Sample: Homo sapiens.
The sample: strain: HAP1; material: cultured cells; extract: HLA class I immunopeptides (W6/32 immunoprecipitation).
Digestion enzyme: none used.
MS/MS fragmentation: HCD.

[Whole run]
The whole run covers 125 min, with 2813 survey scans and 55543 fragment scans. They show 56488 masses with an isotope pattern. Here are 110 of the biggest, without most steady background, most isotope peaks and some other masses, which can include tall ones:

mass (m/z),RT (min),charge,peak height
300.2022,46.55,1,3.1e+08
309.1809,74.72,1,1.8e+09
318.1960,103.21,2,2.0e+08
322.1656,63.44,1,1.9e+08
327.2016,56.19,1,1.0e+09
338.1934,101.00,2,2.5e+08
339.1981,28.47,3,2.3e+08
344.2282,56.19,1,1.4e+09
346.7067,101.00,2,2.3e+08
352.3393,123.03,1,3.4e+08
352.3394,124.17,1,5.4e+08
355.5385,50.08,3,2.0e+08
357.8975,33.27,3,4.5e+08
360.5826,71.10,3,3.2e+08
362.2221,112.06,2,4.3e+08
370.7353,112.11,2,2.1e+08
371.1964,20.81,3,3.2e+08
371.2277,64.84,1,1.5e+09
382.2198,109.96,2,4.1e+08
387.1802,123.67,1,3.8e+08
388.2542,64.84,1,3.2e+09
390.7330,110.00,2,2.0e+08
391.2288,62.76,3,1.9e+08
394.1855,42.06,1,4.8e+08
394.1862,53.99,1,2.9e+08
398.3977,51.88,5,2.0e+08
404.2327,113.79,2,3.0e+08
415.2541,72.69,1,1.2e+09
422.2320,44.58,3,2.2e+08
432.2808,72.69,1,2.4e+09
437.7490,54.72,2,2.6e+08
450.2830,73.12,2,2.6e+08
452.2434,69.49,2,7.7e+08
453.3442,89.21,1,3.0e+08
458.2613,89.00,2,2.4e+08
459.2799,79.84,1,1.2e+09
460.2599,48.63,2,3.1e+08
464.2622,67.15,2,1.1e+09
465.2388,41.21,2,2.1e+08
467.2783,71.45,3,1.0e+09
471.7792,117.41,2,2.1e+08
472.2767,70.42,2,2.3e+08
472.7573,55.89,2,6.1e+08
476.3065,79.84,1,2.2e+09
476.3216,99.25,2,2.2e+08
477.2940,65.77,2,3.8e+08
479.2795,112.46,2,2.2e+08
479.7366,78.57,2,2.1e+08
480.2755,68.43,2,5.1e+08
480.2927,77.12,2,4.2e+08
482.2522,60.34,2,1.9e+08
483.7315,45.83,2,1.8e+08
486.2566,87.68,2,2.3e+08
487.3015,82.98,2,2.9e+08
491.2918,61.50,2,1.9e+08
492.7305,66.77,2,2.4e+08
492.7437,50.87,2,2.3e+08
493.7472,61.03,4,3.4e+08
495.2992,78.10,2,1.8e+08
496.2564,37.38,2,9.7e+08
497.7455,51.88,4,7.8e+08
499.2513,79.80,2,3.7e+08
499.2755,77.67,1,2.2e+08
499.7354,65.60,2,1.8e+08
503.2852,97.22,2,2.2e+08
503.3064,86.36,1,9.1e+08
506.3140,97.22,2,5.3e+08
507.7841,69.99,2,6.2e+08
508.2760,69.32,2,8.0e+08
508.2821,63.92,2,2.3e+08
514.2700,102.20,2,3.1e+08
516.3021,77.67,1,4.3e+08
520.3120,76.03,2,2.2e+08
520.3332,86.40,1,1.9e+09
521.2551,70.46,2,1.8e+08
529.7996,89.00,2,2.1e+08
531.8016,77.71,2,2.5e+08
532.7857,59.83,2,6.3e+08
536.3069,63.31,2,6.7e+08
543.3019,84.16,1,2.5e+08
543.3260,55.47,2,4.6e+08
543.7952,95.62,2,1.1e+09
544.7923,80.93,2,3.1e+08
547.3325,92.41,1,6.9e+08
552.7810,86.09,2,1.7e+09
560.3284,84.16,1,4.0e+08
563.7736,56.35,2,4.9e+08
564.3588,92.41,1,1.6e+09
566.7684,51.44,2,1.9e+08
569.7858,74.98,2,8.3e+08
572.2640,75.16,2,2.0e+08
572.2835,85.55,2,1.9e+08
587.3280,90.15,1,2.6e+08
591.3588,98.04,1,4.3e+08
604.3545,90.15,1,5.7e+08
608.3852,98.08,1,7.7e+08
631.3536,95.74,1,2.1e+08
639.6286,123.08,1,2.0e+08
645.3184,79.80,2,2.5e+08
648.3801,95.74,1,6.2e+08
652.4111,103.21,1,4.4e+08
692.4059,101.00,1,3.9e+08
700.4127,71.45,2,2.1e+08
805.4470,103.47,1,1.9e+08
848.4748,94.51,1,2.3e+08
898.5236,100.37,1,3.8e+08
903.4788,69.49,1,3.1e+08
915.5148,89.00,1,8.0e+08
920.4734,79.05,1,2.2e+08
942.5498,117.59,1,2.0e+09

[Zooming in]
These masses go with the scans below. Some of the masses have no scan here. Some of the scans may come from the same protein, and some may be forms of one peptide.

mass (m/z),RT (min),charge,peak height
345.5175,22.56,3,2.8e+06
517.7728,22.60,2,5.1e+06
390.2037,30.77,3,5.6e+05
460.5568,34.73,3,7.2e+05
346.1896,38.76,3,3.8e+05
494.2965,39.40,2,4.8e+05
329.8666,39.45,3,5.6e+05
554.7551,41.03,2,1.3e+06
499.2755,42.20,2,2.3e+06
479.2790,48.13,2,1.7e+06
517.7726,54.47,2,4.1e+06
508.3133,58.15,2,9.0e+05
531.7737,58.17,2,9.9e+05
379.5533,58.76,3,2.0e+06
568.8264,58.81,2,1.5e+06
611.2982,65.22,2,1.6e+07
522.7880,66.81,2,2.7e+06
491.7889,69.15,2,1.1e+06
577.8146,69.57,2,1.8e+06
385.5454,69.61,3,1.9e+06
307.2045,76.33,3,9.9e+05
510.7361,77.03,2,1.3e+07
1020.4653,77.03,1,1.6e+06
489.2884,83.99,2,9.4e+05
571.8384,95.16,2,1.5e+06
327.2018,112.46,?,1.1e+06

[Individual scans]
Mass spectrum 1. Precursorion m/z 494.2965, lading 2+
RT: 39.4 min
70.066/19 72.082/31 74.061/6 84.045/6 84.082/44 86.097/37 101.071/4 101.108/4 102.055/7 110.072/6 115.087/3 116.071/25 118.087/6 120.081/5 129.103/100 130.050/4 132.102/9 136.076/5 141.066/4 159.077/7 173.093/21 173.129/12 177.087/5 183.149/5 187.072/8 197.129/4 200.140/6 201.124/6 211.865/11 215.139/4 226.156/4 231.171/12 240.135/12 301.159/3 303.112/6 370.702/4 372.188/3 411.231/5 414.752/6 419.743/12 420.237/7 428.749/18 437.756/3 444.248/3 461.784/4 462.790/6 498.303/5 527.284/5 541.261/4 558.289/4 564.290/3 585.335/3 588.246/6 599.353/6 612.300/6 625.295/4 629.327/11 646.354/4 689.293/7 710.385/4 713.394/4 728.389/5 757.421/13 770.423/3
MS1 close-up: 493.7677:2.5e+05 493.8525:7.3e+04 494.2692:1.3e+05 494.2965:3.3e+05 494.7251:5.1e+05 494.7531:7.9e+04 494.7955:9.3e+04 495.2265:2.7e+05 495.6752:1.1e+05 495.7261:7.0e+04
Ions assigned: 132.10 [y1], 231.17 [y2], 444.25 [b4], 558.29 [b5], 629.33 [b6], 757.42 [b7], 428.75 [b8++], 240.14 [b2-H2O], 541.26 [b5-NH3], 612.30 [b6-NH3], 370.70 [b7-NH3++], 419.74 [b8-H2O++], 420.24 [b8-NH3++], 101.11 [a1], 372.19 [internal-SVNA], 72.08 [V immonium], 84.05 [E-H2O immonium], 84.08 [K-NH3 immonium], 86.10 [L/I immonium], 102.06 [E immonium]
Interpretation: KESVNAKVL [near certain]
From: Ubiquitin carboxyl-terminal hydrolase 14 (USP14, P54578)

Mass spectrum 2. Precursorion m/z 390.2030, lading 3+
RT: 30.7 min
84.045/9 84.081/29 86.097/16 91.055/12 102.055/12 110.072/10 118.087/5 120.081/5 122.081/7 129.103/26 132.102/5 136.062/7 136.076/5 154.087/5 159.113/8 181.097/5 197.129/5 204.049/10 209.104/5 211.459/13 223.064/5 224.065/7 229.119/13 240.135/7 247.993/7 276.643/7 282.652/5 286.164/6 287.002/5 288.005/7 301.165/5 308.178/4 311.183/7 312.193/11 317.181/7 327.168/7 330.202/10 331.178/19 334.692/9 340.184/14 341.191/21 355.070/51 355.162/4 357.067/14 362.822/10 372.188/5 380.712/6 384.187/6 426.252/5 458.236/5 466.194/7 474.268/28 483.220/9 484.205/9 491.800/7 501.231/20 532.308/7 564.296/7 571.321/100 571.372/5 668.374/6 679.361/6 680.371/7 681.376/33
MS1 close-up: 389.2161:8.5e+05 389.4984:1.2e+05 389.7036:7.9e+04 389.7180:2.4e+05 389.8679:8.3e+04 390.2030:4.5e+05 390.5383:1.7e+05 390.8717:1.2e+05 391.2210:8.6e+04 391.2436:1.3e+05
Ions assigned: 132.10 [y1], 474.27 [y4], 571.32 [y5], 286.16 [y5++], 668.37 [y6], 334.69 [y6++], 372.19 [b3], 501.23 [b4], 240.14 [b2-H2O], 355.16 [b3-NH3], 483.22 [b4-H2O], 484.21 [b4-NH3], 311.18 [internal-PGR], 84.05 [E-H2O immonium], 84.08 [K-NH3 immonium], 86.10 [L/I immonium], 102.06 [E immonium]
Interpretation: KENEPPGREL [near certain]
From: Sororin (CDCA5, Q96FF9)

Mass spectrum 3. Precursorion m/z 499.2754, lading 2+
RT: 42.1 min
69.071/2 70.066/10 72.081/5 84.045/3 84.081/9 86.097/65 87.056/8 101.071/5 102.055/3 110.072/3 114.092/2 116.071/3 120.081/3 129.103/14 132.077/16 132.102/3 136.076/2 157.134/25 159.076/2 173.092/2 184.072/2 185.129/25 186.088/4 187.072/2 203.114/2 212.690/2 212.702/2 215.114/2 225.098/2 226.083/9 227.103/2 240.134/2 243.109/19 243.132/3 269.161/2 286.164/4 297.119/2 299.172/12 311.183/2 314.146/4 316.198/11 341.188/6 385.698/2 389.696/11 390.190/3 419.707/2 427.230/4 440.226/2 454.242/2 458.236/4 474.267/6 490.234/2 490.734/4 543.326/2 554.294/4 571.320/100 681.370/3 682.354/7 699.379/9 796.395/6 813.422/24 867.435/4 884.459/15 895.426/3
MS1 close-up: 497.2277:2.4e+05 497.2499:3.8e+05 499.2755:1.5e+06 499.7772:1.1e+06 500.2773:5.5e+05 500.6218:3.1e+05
Ions assigned: 132.10 [y1], 474.27 [y4], 571.32 [y5], 699.38 [y7], 813.42 [y9], 884.46 [y10], 185.13 [b2], 299.17 [b4], 427.23 [b6], 114.09 [y1-H2O], 157.13 [a2], 186.09 [internal-AGG], 243.11 [internal-GGAG], 440.23 [internal-PGWV], 70.07 [P immonium], 72.08 [V immonium], 86.10 [L/I immonium]
Interpretation: IAGGAGPGWVL [very likely] or LAQNISKSH [long shot]
The evidence is split between these peptides.
From: Zinc transporter SLC39A7 (SLC39A7, Q92504)

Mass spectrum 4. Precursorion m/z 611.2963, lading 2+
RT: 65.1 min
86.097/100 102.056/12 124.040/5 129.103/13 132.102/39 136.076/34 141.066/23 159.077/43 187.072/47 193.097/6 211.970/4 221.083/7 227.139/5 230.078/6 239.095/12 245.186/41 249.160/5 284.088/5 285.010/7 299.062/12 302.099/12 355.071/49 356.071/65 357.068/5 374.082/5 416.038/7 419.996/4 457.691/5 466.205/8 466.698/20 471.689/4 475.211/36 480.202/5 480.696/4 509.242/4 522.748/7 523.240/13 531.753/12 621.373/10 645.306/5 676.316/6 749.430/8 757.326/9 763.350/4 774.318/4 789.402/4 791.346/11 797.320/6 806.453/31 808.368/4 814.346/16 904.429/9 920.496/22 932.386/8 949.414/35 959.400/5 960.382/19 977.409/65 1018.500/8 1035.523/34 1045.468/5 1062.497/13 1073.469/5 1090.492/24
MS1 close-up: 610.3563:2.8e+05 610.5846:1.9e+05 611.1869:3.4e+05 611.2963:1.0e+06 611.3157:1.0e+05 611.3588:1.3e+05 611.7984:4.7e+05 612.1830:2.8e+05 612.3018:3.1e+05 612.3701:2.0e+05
Ions assigned: 132.10 [y1], 245.19 [y2], 621.37 [y5], 749.43 [y6], 806.45 [y7], 920.50 [y8], 1035.52 [y9], 187.07 [b2], 302.10 [b3], 757.33 [b7], 814.35 [b8], 977.41 [b9], 1090.49 [b10], 1018.50 [y9-NH3], 284.09 [b3-H2O], 797.32 [b8-NH3], 959.40 [b9-H2O], 960.38 [b9-NH3], 480.20 [b9-H2O++], 480.70 [b9-NH3++], 1073.47 [b10-NH3], 159.08 [a2], 949.41 [a9], 1062.50 [a10], 230.08 [internal-DN], 86.10 [L/I immonium], 102.06 [E immonium], 136.08 [Y immonium]
Interpretation: GEDNGQRGYLL [near certain]
From: Alkyldihydroxyacetonephosphate synthase, peroxisomal (AGPS, O00116)

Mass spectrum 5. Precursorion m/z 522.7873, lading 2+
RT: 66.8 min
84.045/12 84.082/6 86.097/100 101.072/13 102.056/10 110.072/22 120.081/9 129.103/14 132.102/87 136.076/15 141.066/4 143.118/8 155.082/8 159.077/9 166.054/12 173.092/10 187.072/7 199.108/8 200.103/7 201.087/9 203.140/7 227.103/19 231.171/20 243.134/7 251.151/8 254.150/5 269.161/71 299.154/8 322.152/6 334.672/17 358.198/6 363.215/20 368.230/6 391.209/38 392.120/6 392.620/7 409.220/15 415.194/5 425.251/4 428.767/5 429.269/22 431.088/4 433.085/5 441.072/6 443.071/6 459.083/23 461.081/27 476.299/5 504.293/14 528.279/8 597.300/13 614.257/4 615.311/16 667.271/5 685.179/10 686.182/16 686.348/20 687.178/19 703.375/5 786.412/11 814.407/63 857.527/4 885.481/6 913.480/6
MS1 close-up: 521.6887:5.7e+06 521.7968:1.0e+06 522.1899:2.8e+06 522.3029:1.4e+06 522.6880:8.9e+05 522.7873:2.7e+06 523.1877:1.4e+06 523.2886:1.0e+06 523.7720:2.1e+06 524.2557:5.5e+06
Ions assigned: 132.10 [y1], 231.17 [y2], 415.19 [b3], 528.28 [b4], 615.31 [b5], 686.35 [b6], 814.41 [b7], 913.48 [b8], 597.30 [b5-H2O], 299.15 [b5-H2O++], 334.67 [b6-H2O++], 786.41 [a7], 885.48 [a8], 84.05 [E-H2O immonium], 86.10 [L/I immonium], 101.07 [Q immonium], 102.06 [E immonium]
Interpretation: REEISAQVL [near certain]
From: Golgi-specific brefeldin A-resistance guanine nucleotide exchange factor 1 (GBF1, Q92538)

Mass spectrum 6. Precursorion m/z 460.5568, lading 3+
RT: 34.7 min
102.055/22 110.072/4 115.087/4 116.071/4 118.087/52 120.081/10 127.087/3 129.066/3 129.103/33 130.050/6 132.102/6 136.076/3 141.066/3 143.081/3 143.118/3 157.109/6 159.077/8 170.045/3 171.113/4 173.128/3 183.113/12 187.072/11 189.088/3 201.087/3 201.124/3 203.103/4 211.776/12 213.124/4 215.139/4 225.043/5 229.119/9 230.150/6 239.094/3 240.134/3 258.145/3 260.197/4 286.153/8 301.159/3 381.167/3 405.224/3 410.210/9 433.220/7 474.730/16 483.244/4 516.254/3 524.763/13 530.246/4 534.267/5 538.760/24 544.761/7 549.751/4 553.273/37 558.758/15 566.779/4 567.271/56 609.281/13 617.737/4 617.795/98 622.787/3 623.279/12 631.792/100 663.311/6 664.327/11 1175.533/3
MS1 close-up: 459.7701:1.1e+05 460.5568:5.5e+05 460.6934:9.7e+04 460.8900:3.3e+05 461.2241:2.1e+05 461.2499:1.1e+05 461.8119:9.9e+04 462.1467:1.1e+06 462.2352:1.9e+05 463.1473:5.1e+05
Ions assigned: 118.09 [y1], 286.15 [b2], 433.22 [b3], 534.27 [b4], 663.31 [b5], 410.21 [b6++], 474.73 [b7++], 538.76 [b8++], 567.27 [b9++], 631.79 [b10++], 229.12 [y2-H2O], 516.25 [b4-H2O], 530.25 [b8-NH3++], 558.76 [b9-NH3++], 622.79 [b10-H2O++], 623.28 [b10-NH3++], 405.22 [a3], 159.08 [internal-GE-CO], 187.07 [internal-GE], 102.06 [E immonium], 120.08 [F immonium]
Interpretation: REFTEREQGEV [near certain]
From: Ubiquitin carboxyl-terminal hydrolase isozyme L1 (UCHL1, P09936)

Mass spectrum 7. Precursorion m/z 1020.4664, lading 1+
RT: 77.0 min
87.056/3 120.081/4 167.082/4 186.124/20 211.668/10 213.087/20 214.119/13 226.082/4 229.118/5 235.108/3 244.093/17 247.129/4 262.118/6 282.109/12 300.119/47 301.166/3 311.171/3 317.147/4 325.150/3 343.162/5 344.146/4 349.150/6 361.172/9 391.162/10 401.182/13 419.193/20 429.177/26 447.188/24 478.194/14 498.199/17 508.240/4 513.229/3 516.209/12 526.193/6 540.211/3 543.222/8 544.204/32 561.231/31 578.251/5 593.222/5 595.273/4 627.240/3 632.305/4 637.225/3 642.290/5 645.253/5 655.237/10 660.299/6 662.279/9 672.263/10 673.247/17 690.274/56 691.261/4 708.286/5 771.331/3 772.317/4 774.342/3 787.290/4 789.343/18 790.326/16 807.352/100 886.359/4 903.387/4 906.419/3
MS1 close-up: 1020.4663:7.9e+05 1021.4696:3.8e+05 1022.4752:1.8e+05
Ions assigned: 247.13 [y2], 361.17 [y3], 508.24 [y4], 595.27 [y5], 807.35 [y7], 906.42 [y8], 214.12 [b2], 311.17 [b3], 513.23 [b5], 660.30 [b6], 774.34 [b7], 903.39 [b8], 229.12 [y2-H2O], 343.16 [y3-H2O], 578.25 [y5-NH3], 789.34 [y7-H2O], 790.33 [y7-NH3], 642.29 [b6-H2O], 886.36 [b8-NH3], 87.06 [a1], 186.12 [a2], 632.31 [a6], 282.11 [internal-PDS-H2O], 300.12 [internal-PDS], 349.15 [internal-SFN], 391.16 [internal-FNE], 447.19 [internal-PDSF], 478.19 [internal-SFNE], 561.23 [internal-PDSFN], 690.27 [internal-PDSFNE], 120.08 [F immonium]
Interpretation: NVPDSFNEV [near certain]
From: Integrator complex subunit 2 (INTS2, Q9H0H0)

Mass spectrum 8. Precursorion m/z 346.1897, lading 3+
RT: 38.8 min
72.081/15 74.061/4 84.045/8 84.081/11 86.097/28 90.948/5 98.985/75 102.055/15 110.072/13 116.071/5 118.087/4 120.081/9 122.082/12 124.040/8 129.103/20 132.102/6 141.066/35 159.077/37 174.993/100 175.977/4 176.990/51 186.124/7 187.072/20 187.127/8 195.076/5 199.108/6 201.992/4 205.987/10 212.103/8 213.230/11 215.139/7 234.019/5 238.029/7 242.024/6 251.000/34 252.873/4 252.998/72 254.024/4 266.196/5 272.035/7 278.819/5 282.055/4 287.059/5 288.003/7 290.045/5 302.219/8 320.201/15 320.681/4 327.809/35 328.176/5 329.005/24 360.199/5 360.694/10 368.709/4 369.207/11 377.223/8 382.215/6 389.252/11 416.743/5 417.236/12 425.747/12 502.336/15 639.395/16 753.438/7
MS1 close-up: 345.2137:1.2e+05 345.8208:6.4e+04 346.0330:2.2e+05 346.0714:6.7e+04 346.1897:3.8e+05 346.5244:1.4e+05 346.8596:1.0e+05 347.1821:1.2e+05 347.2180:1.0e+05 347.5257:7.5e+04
Ions assigned: 132.10 [y1], 389.25 [y3], 502.34 [y4], 639.40 [y5], 320.20 [y5++], 753.44 [y6], 377.22 [y6++], 425.75 [y7++], 187.07 [b2], 186.12 [y3-H2O++], 368.71 [y6-NH3++], 416.74 [y7-H2O++], 417.24 [y7-NH3++], 159.08 [a2], 74.06 [T immonium], 84.05 [E-H2O immonium], 86.10 [L/I immonium], 102.06 [E immonium], 110.07 [H immonium]
Interpretation: GEPNHITRL [near certain]
From: Furin (FURIN, P09958)

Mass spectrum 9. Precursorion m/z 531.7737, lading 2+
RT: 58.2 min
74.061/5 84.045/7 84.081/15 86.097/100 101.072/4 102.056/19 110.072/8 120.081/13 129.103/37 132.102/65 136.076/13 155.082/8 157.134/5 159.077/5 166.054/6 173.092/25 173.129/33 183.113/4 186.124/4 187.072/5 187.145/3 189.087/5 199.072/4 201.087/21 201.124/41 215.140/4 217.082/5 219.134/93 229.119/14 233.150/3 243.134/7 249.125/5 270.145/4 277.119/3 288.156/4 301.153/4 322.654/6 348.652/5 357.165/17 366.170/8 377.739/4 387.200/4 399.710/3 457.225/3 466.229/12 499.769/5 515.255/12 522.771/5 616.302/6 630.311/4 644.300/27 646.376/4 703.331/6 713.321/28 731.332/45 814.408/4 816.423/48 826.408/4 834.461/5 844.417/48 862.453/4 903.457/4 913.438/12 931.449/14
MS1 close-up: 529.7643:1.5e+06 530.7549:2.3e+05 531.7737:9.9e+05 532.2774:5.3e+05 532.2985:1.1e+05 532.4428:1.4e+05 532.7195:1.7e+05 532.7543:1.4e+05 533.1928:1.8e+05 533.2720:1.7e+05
Ions assigned: 132.10 [y1], 219.13 [y2], 387.20 [b3], 515.26 [b4], 644.30 [b5], 322.65 [b5++], 731.33 [b6], 366.17 [b6++], 844.42 [b7], 931.45 [b8], 466.23 [b8++], 201.12 [y2-H2O], 249.13 [b4-H2O++], 713.32 [b6-H2O], 357.17 [b6-H2O++], 826.41 [b7-H2O], 913.44 [b8-H2O], 457.23 [b8-H2O++], 616.30 [a5], 816.42 [a7], 903.46 [a8], 522.77 [parent-H2O++], 189.09 [internal-ES-CO], 199.07 [internal-ES-H2O], 217.08 [internal-ES], 270.15 [internal-SLS-H2O], 288.16 [internal-SLS], 74.06 [T immonium], 84.05 [E-H2O immonium], 86.10 [L/I immonium], 101.07 [Q immonium], 102.06 [E immonium]
Interpretation: RETQESLSL [near certain]
From: Liprin-alpha-2 (PPFIA2, O75334)

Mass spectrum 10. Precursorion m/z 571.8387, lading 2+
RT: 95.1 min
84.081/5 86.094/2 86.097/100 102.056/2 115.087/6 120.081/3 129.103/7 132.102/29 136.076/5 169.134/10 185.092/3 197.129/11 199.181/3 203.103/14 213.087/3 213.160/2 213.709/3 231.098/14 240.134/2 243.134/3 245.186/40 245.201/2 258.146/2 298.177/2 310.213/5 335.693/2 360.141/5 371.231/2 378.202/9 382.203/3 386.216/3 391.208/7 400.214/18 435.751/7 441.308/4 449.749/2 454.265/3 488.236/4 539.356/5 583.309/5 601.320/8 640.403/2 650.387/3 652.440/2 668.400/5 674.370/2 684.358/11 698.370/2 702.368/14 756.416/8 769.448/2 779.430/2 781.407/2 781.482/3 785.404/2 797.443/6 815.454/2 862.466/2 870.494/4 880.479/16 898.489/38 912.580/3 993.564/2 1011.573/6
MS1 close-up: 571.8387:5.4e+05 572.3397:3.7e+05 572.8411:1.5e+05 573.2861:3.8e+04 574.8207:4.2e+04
Ions assigned: 132.10 [y1], 245.19 [y2], 441.31 [y4], 912.58 [y8], 231.10 [b2], 360.14 [b3], 488.24 [b4], 601.32 [b5], 702.37 [b6], 400.21 [b7++], 898.49 [b8], 449.75 [b8++], 1011.57 [b9], 213.09 [b2-H2O], 583.31 [b5-H2O], 684.36 [b6-H2O], 781.41 [b7-H2O], 391.21 [b7-H2O++], 880.48 [b8-H2O], 993.56 [b9-H2O], 203.10 [a2], 674.37 [a6], 870.49 [a8], 169.13 [internal-PV-CO], 197.13 [internal-PV], 213.16 [internal-VL], 240.13 [internal-EK-H2O], 258.15 [internal-EK], 298.18 [internal-TPV], 310.21 [internal-PVL], 371.23 [internal-EKL], 84.08 [K-NH3 immonium], 86.10 [L/I immonium], 102.06 [E immonium]
Interpretation: TEEKLTPVLL [near certain]
From: Dynactin subunit 2 (DCTN2, Q13561)

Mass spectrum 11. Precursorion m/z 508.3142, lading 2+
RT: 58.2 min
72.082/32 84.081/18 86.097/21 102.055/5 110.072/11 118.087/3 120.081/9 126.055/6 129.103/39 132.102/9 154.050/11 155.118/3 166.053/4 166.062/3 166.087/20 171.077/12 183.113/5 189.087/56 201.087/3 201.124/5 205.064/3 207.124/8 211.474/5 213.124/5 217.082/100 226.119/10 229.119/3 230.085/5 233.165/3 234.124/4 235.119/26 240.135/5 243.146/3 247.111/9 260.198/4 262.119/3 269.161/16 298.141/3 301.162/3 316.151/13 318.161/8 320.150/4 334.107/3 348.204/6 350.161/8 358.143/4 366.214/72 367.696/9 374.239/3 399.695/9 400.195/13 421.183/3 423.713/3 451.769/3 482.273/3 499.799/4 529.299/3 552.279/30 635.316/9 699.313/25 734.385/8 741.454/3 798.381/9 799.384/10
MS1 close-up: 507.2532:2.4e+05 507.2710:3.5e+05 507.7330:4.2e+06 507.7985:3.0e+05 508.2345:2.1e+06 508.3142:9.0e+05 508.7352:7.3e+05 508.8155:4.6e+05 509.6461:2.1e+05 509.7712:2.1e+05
Ions assigned: -
Interpretation: no confident match
Part of the spectrum fits: SEVM(+15.99)GEPHL, 2+, precursor 507.73. Ions: 132.10 [y1], 217.08 [b2], 269.16 [y2], 316.15 [b3], 366.21 [y3], 552.28 [y5], 699.31 [y6], 798.38 [y7]

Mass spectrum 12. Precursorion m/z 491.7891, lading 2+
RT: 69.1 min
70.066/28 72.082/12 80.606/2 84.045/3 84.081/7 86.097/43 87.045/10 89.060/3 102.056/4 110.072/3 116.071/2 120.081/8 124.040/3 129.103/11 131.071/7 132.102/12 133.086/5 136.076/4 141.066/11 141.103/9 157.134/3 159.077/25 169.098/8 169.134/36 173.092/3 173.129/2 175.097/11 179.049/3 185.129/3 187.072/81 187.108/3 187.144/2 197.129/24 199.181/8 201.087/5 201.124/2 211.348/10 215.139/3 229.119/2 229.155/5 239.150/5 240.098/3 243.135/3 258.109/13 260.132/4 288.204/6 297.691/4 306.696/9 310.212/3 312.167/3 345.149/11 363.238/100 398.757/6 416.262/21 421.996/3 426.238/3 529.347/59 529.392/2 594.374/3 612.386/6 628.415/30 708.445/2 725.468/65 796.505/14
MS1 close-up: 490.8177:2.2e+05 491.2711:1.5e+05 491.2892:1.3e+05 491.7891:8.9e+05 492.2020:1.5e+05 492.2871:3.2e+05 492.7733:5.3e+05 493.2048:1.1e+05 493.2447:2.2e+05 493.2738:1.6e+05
Ions assigned: 132.10 [y1], 288.20 [y2], 416.26 [y3], 529.35 [y4], 628.42 [y5], 725.47 [y6], 363.24 [y6++], 796.51 [y7], 398.76 [y7++], 187.07 [b2], 258.11 [b3], 426.24 [b8++], 708.45 [y6-NH3], 240.10 [b3-H2O], 159.08 [a2], 141.10 [internal-AP-CO], 169.10 [internal-AP], 169.13 [internal-PV-CO], 173.09 [internal-EA-CO], 197.13 [internal-PV], 201.09 [internal-EA], 310.21 [internal-PVI], 594.37 [internal-PVIQR], 70.07 [P immonium], 72.08 [V immonium], 84.05 [E-H2O immonium], 86.10 [L/I immonium], 102.06 [E immonium]
Interpretation: GEAPVIQRL [near certain]
From: Golgi-specific brefeldin A-resistance guanine nucleotide exchange factor 1 (GBF1, Q92538)

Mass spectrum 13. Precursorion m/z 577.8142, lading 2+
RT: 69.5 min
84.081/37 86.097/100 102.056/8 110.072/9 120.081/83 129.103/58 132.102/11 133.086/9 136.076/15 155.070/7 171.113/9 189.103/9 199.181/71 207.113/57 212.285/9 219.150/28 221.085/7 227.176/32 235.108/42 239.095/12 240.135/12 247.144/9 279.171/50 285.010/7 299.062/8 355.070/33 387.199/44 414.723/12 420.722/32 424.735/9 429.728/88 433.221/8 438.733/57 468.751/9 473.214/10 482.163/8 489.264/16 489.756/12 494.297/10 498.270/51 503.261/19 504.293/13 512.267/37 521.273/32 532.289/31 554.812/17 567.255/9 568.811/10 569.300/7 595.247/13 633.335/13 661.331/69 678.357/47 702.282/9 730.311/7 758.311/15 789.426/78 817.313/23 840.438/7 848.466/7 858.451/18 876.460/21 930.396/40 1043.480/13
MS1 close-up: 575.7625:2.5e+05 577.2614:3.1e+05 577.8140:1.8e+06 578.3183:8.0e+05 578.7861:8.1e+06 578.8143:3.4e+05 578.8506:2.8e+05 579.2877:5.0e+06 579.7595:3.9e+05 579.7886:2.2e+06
Ions assigned: 132.10 [y1], 279.17 [y2], 494.30 [y4], 433.22 [b3], 532.29 [b4], 661.33 [b5], 789.43 [b6], 876.46 [b7], 438.73 [b7++], 512.27 [b8++], 858.45 [b7-H2O], 429.73 [b7-H2O++], 503.26 [b8-H2O++], 504.29 [a4], 633.34 [a5], 848.47 [a7], 568.81 [parent-H2O++], 569.30 [parent-NH3++], 207.11 [internal-SF-CO], 219.15 [internal-FV-CO], 235.11 [internal-SF], 247.14 [internal-FV], 84.08 [K-NH3 immonium], 86.10 [L/I immonium], 102.06 [E immonium], 120.08 [F immonium]
Interpretation: REFVEKSFL [near certain]
From: GDP-mannose 4,6 dehydratase (GMDS, O60547)

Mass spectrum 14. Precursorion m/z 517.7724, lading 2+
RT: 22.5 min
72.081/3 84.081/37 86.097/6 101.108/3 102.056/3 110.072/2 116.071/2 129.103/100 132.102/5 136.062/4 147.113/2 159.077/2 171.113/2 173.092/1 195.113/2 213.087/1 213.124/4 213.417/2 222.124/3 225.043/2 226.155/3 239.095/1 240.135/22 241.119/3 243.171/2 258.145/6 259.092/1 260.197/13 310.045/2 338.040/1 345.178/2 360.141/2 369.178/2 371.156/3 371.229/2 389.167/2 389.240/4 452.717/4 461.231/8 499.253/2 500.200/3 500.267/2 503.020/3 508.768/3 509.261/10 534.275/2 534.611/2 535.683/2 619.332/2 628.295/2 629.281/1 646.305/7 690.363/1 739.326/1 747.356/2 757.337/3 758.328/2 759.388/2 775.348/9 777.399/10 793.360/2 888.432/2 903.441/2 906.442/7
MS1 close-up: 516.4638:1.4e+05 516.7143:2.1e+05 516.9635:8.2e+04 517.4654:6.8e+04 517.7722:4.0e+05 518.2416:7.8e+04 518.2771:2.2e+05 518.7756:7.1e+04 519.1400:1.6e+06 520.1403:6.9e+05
Ions assigned: 132.10 [y1], 260.20 [y2], 389.24 [y3], 619.33 [y5], 690.36 [y6], 777.40 [y7], 906.44 [y8], 258.15 [b2], 345.18 [b3], 646.31 [b6], 775.35 [b7], 903.44 [b8], 243.17 [y2-NH3], 371.23 [y3-H2O], 500.27 [y4-H2O], 759.39 [y7-H2O], 888.43 [y8-H2O], 240.14 [b2-H2O], 241.12 [b2-NH3], 499.25 [b5-H2O], 628.30 [b6-H2O], 629.28 [b6-NH3], 757.34 [b7-H2O], 758.33 [b7-NH3], 101.11 [a1], 747.36 [a7], 508.77 [parent-H2O++], 509.26 [parent-NH3++], 360.14 [internal-TEE], 389.17 [internal-ESAT], 84.08 [K-NH3 immonium], 86.10 [L/I immonium], 102.06 [E immonium]
Interpretation: KESATEEKL [near certain]
From: Dynactin subunit 2 (DCTN2, Q13561)

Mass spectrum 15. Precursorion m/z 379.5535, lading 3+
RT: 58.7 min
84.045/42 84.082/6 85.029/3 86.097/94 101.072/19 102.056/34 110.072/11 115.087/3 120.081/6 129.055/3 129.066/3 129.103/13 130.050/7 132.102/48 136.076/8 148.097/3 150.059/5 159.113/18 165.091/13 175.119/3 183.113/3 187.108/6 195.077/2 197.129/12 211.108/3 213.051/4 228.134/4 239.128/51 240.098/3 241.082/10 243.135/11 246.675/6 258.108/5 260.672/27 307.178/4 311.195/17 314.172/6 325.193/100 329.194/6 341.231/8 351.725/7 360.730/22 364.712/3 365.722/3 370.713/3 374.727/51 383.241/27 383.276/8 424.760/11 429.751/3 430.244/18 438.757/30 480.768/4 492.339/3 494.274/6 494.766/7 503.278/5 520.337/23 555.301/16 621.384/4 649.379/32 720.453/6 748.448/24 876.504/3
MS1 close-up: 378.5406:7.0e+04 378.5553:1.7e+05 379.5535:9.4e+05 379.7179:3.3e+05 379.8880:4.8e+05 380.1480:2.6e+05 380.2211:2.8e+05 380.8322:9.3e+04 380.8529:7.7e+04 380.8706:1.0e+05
Ions assigned: 132.10 [y1], 383.28 [b3], 520.34 [b4], 260.67 [b4++], 649.38 [b5], 325.19 [b5++], 748.45 [b6], 374.73 [b6++], 876.50 [b7], 438.76 [b7++], 503.28 [b8++], 243.14 [y2-H2O], 365.72 [b6-H2O++], 429.75 [b7-H2O++], 430.24 [b7-NH3++], 494.27 [b8-H2O++], 494.77 [b8-NH3++], 492.34 [a4], 621.38 [a5], 720.45 [a6], 228.13 [internal-VQ], 240.10 [internal-QE-H2O], 258.11 [internal-QE], 84.05 [E-H2O immonium], 86.10 [L/I immonium], 101.07 [Q immonium], 102.06 [E immonium], 110.07 [H immonium]
Interpretation: RLLHEVQEL [near certain]
From: Dynactin subunit 2 (DCTN2, Q13561)

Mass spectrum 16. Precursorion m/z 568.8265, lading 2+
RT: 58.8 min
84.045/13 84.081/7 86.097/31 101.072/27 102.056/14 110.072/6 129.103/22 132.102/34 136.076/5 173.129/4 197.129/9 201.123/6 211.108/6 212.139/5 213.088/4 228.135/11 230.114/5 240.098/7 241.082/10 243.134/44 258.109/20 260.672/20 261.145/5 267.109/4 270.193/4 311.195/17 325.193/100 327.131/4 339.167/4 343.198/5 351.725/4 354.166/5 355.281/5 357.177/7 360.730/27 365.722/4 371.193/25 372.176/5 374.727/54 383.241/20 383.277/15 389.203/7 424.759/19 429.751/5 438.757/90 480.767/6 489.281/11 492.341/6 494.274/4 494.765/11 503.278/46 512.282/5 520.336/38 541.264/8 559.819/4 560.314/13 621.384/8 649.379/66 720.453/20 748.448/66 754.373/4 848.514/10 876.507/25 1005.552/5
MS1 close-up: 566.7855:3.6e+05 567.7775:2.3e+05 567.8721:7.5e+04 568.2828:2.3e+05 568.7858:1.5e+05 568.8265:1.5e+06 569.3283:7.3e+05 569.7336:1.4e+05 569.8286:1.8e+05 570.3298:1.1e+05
The same neutral mass as scan 15, at another charge and at about the same time. Shared peaks include that scan's b5, b5++, b6, b6++, b7, b7++, b8++ and y1.
Ions assigned: 132.10 [y1], 261.15 [y2], 389.20 [y3], 754.37 [y6], 270.19 [b2], 383.28 [b3], 520.34 [b4], 260.67 [b4++], 649.38 [b5], 325.19 [b5++], 748.45 [b6], 374.73 [b6++], 876.51 [b7], 438.76 [b7++], 1005.55 [b8], 503.28 [b8++], 243.13 [y2-H2O], 371.19 [y3-H2O], 372.18 [y3-NH3], 365.72 [b6-H2O++], 429.75 [b7-H2O++], 494.27 [b8-H2O++], 494.77 [b8-NH3++], 355.28 [a3], 492.34 [a4], 621.38 [a5], 720.45 [a6], 848.51 [a7], 559.82 [parent-H2O++], 560.31 [parent-NH3++], 228.14 [internal-VQ], 230.11 [internal-QE-CO], 240.10 [internal-QE-H2O], 258.11 [internal-QE], 267.11 [internal-HE], 339.17 [internal-EVQ-H2O], 357.18 [internal-EVQ], 84.05 [E-H2O immonium], 86.10 [L/I immonium], 101.07 [Q immonium], 102.06 [E immonium], 110.07 [H immonium]
Interpretation: RLLHEVQEL [near certain]
From: Dynactin subunit 2 (DCTN2, Q13561)

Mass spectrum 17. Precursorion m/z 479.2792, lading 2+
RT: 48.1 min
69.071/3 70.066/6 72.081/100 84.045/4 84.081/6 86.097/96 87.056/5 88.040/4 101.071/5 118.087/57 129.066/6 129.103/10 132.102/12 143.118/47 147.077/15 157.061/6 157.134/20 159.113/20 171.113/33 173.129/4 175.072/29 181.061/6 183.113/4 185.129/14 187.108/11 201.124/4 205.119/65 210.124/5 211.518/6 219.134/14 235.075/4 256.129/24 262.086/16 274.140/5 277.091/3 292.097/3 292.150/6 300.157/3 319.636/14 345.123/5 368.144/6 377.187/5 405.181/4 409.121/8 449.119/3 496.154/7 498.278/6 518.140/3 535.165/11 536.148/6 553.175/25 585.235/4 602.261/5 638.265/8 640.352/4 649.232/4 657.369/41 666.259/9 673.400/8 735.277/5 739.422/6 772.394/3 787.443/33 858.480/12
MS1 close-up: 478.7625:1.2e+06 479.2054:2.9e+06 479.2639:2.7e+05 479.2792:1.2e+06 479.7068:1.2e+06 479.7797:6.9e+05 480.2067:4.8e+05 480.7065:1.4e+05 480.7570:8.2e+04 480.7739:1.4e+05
Ions assigned: 132.10 [y1], 219.13 [y2], 673.40 [y6], 787.44 [y7], 858.48 [y8], 171.11 [b2], 498.28 [b5], 739.42 [b7], 201.12 [y2-H2O], 143.12 [a2], 72.08 [V immonium], 84.05 [Q-NH3 immonium], 86.10 [L/I immonium], 87.06 [N immonium], 101.07 [Q immonium]
Interpretation: VANGRIQSL [likely] or VAGNRLQSL [long shot]
The evidence is split between these peptides.
From: TBC1 domain family member 1 (TBC1D1, Q86TI0), if the peptide is right

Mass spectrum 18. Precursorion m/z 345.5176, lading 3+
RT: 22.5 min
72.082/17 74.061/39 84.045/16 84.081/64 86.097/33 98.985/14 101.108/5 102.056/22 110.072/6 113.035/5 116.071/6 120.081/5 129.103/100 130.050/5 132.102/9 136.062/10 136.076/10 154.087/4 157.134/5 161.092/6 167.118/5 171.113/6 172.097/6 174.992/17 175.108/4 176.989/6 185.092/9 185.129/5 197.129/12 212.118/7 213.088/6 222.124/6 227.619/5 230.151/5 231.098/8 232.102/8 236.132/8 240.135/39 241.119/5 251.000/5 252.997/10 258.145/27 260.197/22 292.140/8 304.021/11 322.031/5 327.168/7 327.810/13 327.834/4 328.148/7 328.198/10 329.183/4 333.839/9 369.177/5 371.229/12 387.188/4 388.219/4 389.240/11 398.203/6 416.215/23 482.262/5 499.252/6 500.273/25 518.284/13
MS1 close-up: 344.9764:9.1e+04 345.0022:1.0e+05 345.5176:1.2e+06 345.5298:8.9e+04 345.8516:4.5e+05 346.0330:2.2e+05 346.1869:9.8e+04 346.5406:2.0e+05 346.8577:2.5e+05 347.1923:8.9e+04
Same neutral mass as scan 14, at another charge and at about the same time. The peaks in common include scan 14's b2, y1, y2 and y3.
Ions assigned: 132.10 [y1], 260.20 [y2], 389.24 [y3], 518.28 [y4], 258.15 [b2], 416.22 [b4], 371.23 [y3-H2O], 500.27 [y4-H2O], 240.14 [b2-H2O], 241.12 [b2-NH3], 327.17 [b3-H2O], 328.15 [b3-NH3], 398.20 [b4-H2O], 499.25 [b5-H2O], 101.11 [a1], 230.15 [a2], 388.22 [a4], 369.18 [internal-EEK-H2O], 387.19 [internal-EEK], 74.06 [T immonium], 84.05 [E-H2O immonium], 84.08 [K-NH3 immonium], 86.10 [L/I immonium], 102.06 [E immonium]
Interpretation: KESATEEKL [near certain]
From: Dynactin subunit 2 (DCTN2, Q13561)

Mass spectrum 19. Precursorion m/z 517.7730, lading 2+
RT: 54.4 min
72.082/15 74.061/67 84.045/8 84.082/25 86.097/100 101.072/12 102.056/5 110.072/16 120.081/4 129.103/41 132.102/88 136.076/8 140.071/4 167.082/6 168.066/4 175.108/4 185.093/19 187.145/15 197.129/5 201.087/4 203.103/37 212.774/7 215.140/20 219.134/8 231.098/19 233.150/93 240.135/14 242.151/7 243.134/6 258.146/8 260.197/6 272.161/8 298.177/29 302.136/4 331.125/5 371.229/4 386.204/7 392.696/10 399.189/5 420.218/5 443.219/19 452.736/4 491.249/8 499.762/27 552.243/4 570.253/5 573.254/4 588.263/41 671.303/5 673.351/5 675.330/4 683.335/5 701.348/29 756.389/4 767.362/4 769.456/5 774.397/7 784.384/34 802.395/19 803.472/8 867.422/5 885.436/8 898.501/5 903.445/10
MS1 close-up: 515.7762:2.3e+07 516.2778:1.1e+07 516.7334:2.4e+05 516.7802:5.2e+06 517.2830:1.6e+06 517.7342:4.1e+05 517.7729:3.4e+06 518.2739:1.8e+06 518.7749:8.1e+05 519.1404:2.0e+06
Ions assigned: 132.10 [y1], 233.15 [y2], 258.15 [b2], 386.20 [b3], 588.26 [b5], 701.35 [b6], 802.40 [b7], 903.45 [b8], 215.14 [y2-H2O], 240.14 [b2-H2O], 570.25 [b5-H2O], 683.34 [b6-H2O], 784.38 [b7-H2O], 392.70 [b7-H2O++], 885.44 [b8-H2O], 443.22 [b8-H2O++], 673.35 [a6], 774.40 [a7], 175.11 [internal-TT-CO], 185.09 [internal-TT-H2O], 203.10 [internal-TT], 331.13 [internal-QSD], 74.06 [T immonium], 84.05 [E-H2O immonium], 84.08 [K-NH3 immonium], 86.10 [L/I immonium], 101.07 [Q immonium], 102.06 [E immonium]
Interpretation: KEQSDLTTL [near certain]
From: G protein pathway suppressor 2 (GPS2, Q13227)

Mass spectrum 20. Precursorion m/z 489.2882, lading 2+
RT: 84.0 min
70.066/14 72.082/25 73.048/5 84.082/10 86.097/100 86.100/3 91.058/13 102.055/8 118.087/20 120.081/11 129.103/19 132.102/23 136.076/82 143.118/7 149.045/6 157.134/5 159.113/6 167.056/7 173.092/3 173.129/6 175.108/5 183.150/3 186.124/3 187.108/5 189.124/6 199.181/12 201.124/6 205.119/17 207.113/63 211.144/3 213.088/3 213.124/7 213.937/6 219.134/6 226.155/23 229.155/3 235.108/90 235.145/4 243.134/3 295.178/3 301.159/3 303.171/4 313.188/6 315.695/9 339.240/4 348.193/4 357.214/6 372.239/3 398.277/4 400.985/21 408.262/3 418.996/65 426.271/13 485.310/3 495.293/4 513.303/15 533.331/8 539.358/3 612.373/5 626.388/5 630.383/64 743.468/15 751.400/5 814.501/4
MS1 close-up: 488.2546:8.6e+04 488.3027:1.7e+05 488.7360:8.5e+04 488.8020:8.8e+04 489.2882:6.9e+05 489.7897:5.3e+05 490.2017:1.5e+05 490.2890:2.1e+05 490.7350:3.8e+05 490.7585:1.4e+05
Ions assigned: 118.09 [y1], 205.12 [y2], 533.33 [y5], 630.38 [y6], 315.70 [y6++], 743.47 [y7], 372.24 [y7++], 814.50 [y8], 235.11 [b2], 348.19 [b3], 187.11 [y2-H2O], 612.37 [y6-H2O], 207.11 [a2], 173.13 [internal-SL-CO], 183.15 [internal-LP-CO], 201.12 [internal-SL], 211.14 [internal-LP], 226.16 [internal-PK], 295.18 [internal-PKS-H2O], 313.19 [internal-PKS], 339.24 [internal-LPK], 426.27 [internal-LPKS], 513.30 [internal-PKSLS], 70.07 [P immonium], 72.08 [V immonium], 84.08 [K-NH3 immonium], 86.10 [L/I immonium], 136.08 [Y immonium]
Interpretation: YALPKSLSV [near certain]
From: Integrator complex subunit 2 (INTS2, Q9H0H0)

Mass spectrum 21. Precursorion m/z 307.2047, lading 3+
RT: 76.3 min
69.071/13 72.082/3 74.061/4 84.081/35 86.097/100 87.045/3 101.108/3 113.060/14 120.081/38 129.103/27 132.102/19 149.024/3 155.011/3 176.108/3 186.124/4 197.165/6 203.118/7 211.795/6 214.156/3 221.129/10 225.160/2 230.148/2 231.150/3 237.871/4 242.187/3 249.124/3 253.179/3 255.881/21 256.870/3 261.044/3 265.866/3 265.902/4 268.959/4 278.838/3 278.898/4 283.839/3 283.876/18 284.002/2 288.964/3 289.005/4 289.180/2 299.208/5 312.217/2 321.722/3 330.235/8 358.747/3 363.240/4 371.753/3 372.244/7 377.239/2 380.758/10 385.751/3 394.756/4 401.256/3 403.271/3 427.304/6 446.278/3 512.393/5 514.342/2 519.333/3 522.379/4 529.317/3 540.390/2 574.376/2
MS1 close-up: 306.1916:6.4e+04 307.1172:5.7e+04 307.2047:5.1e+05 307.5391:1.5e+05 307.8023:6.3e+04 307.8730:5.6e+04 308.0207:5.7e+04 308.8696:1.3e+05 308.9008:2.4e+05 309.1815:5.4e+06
Ions assigned: 132.10 [y1], 242.19 [b2], 299.21 [b3], 427.30 [b4], 214.16 [b4++], 540.39 [b5], 394.76 [b7++], 225.16 [b2-NH3], 522.38 [b5-H2O], 312.22 [b6-H2O++], 385.75 [b7-H2O++], 101.11 [a1], 512.39 [a5], 74.06 [T immonium], 84.08 [K-NH3 immonium], 86.10 [L/I immonium], 120.08 [F immonium]
Interpretation: KLGKITFI [likely] or KLKGLFTL [long shot]
The evidence is split between these peptides.
From: Ubiquitin recognition factor in ER-associated degradation protein 1 (UFD1, Q92890), if the peptide is right

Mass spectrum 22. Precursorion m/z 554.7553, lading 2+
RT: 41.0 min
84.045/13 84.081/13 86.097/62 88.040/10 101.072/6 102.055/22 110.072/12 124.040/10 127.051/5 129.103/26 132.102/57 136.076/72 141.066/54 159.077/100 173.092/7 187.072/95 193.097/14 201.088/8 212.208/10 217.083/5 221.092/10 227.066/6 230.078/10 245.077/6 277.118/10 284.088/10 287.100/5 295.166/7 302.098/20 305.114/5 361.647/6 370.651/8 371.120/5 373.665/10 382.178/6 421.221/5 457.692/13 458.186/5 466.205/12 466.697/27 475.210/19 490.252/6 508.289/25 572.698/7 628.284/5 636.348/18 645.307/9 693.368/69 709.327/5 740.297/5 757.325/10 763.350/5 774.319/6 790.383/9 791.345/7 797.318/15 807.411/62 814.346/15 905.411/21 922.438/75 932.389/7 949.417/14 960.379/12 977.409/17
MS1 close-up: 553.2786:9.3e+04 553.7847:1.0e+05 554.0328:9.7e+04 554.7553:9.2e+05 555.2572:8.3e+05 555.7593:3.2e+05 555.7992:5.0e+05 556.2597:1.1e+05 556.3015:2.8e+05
Relative to scan 4, this peptide measures about 113.08 Da lighter. Shared peaks include that scan's b2, b3, b7, b8, b9 and y1. Shifted by that mass: that scan's y5 to 508.29 (y4 here), y6 to 636.35 (y5 here), y7 to 693.37 (y6 here), y8 to 807.41 (y7 here), y9 to 922.44 (y8 here).
Ions assigned: 132.10 [y1], 295.17 [y2], 508.29 [y4], 636.35 [y5], 693.37 [y6], 807.41 [y7], 922.44 [y8], 187.07 [b2], 302.10 [b3], 757.33 [b7], 814.35 [b8], 977.41 [b9], 790.38 [y7-NH3], 905.41 [y8-NH3], 284.09 [b3-H2O], 740.30 [b7-NH3], 370.65 [b7-NH3++], 797.32 [b8-NH3], 960.38 [b9-NH3], 159.08 [a2], 949.42 [a9], 193.10 [internal-GY-CO], 217.08 [internal-ED-CO], 221.09 [internal-GY], 227.07 [internal-ED-H2O], 230.08 [internal-DN], 245.08 [internal-ED], 287.10 [internal-DNG], 84.05 [E-H2O immonium], 86.10 [L/I immonium], 88.04 [D immonium], 101.07 [Q immonium], 102.06 [E immonium], 136.08 [Y immonium]
Interpretation: GEDNGQRGYL [near certain]
From: Alkyldihydroxyacetonephosphate synthase, peroxisomal (AGPS, O00116)

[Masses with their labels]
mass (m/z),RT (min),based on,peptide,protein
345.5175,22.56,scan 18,KESATEEKL,DCTN2
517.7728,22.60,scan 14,KESATEEKL,DCTN2
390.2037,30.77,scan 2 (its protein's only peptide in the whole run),KENEPPGREL,CDCA5 (rests on one peptide)
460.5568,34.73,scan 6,REFTEREQGEV,UCHL1
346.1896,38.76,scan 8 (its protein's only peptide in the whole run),GEPNHITRL,FURIN (rests on one peptide)
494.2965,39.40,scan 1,KESVNAKVL,USP14
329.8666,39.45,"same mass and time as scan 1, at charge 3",KESVNAKVL,USP14
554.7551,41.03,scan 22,GEDNGQRGYL,AGPS
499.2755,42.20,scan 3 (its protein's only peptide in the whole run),IAGGAGPGWVL,SLC39A7 (rests on one peptide)
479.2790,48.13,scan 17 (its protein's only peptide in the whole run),VANGRIQSL (uncertain),"TBC1D1, if the peptide is right (rests on one peptide)"
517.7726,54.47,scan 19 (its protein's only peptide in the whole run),KEQSDLTTL,GPS2 (rests on one peptide)
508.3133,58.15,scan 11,unknown,-
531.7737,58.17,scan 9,RETQESLSL,PPFIA2
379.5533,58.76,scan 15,RLLHEVQEL,DCTN2
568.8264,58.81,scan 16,RLLHEVQEL,DCTN2
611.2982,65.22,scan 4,GEDNGQRGYLL,AGPS
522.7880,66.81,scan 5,REEISAQVL,GBF1
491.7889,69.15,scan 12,GEAPVIQRL,GBF1
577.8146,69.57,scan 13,REFVEKSFL,GMDS
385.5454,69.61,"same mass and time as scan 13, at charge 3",REFVEKSFL,GMDS
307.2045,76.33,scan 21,KLGKITFI (uncertain),"UFD1, if the peptide is right"
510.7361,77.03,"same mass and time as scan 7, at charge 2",NVPDSFNEV,INTS2
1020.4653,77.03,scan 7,NVPDSFNEV,INTS2
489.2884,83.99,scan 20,YALPKSLSV,INTS2
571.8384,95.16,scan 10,TEEKLTPVLL,DCTN2
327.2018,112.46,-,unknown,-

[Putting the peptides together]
- Scans 4 and 22: 2 peptides of Alkyldihydroxyacetonephosphate synthase, peroxisomal (AGPS, O00116). These scans cover residues 497-507 of its 658 residues.
- Scans 5 and 12: 2 peptides of Golgi-specific brefeldin A-resistance guanine nucleotide exchange factor 1 (GBF1, Q92538). These scans cover residues 794-802 and 1214-1222 of its 1860 residues.
- Scans 7 and 20: 2 peptides of Integrator complex subunit 2 (INTS2, Q9H0H0). These scans cover residues 217-225 and 1068-1076 of its 1204 residues.
- Scans 10, 14, 15, 16 and 18: 3 peptides of Dynactin subunit 2 (DCTN2, Q13561). These scans cover residues 105-113 and 125-138 of its 401 residues.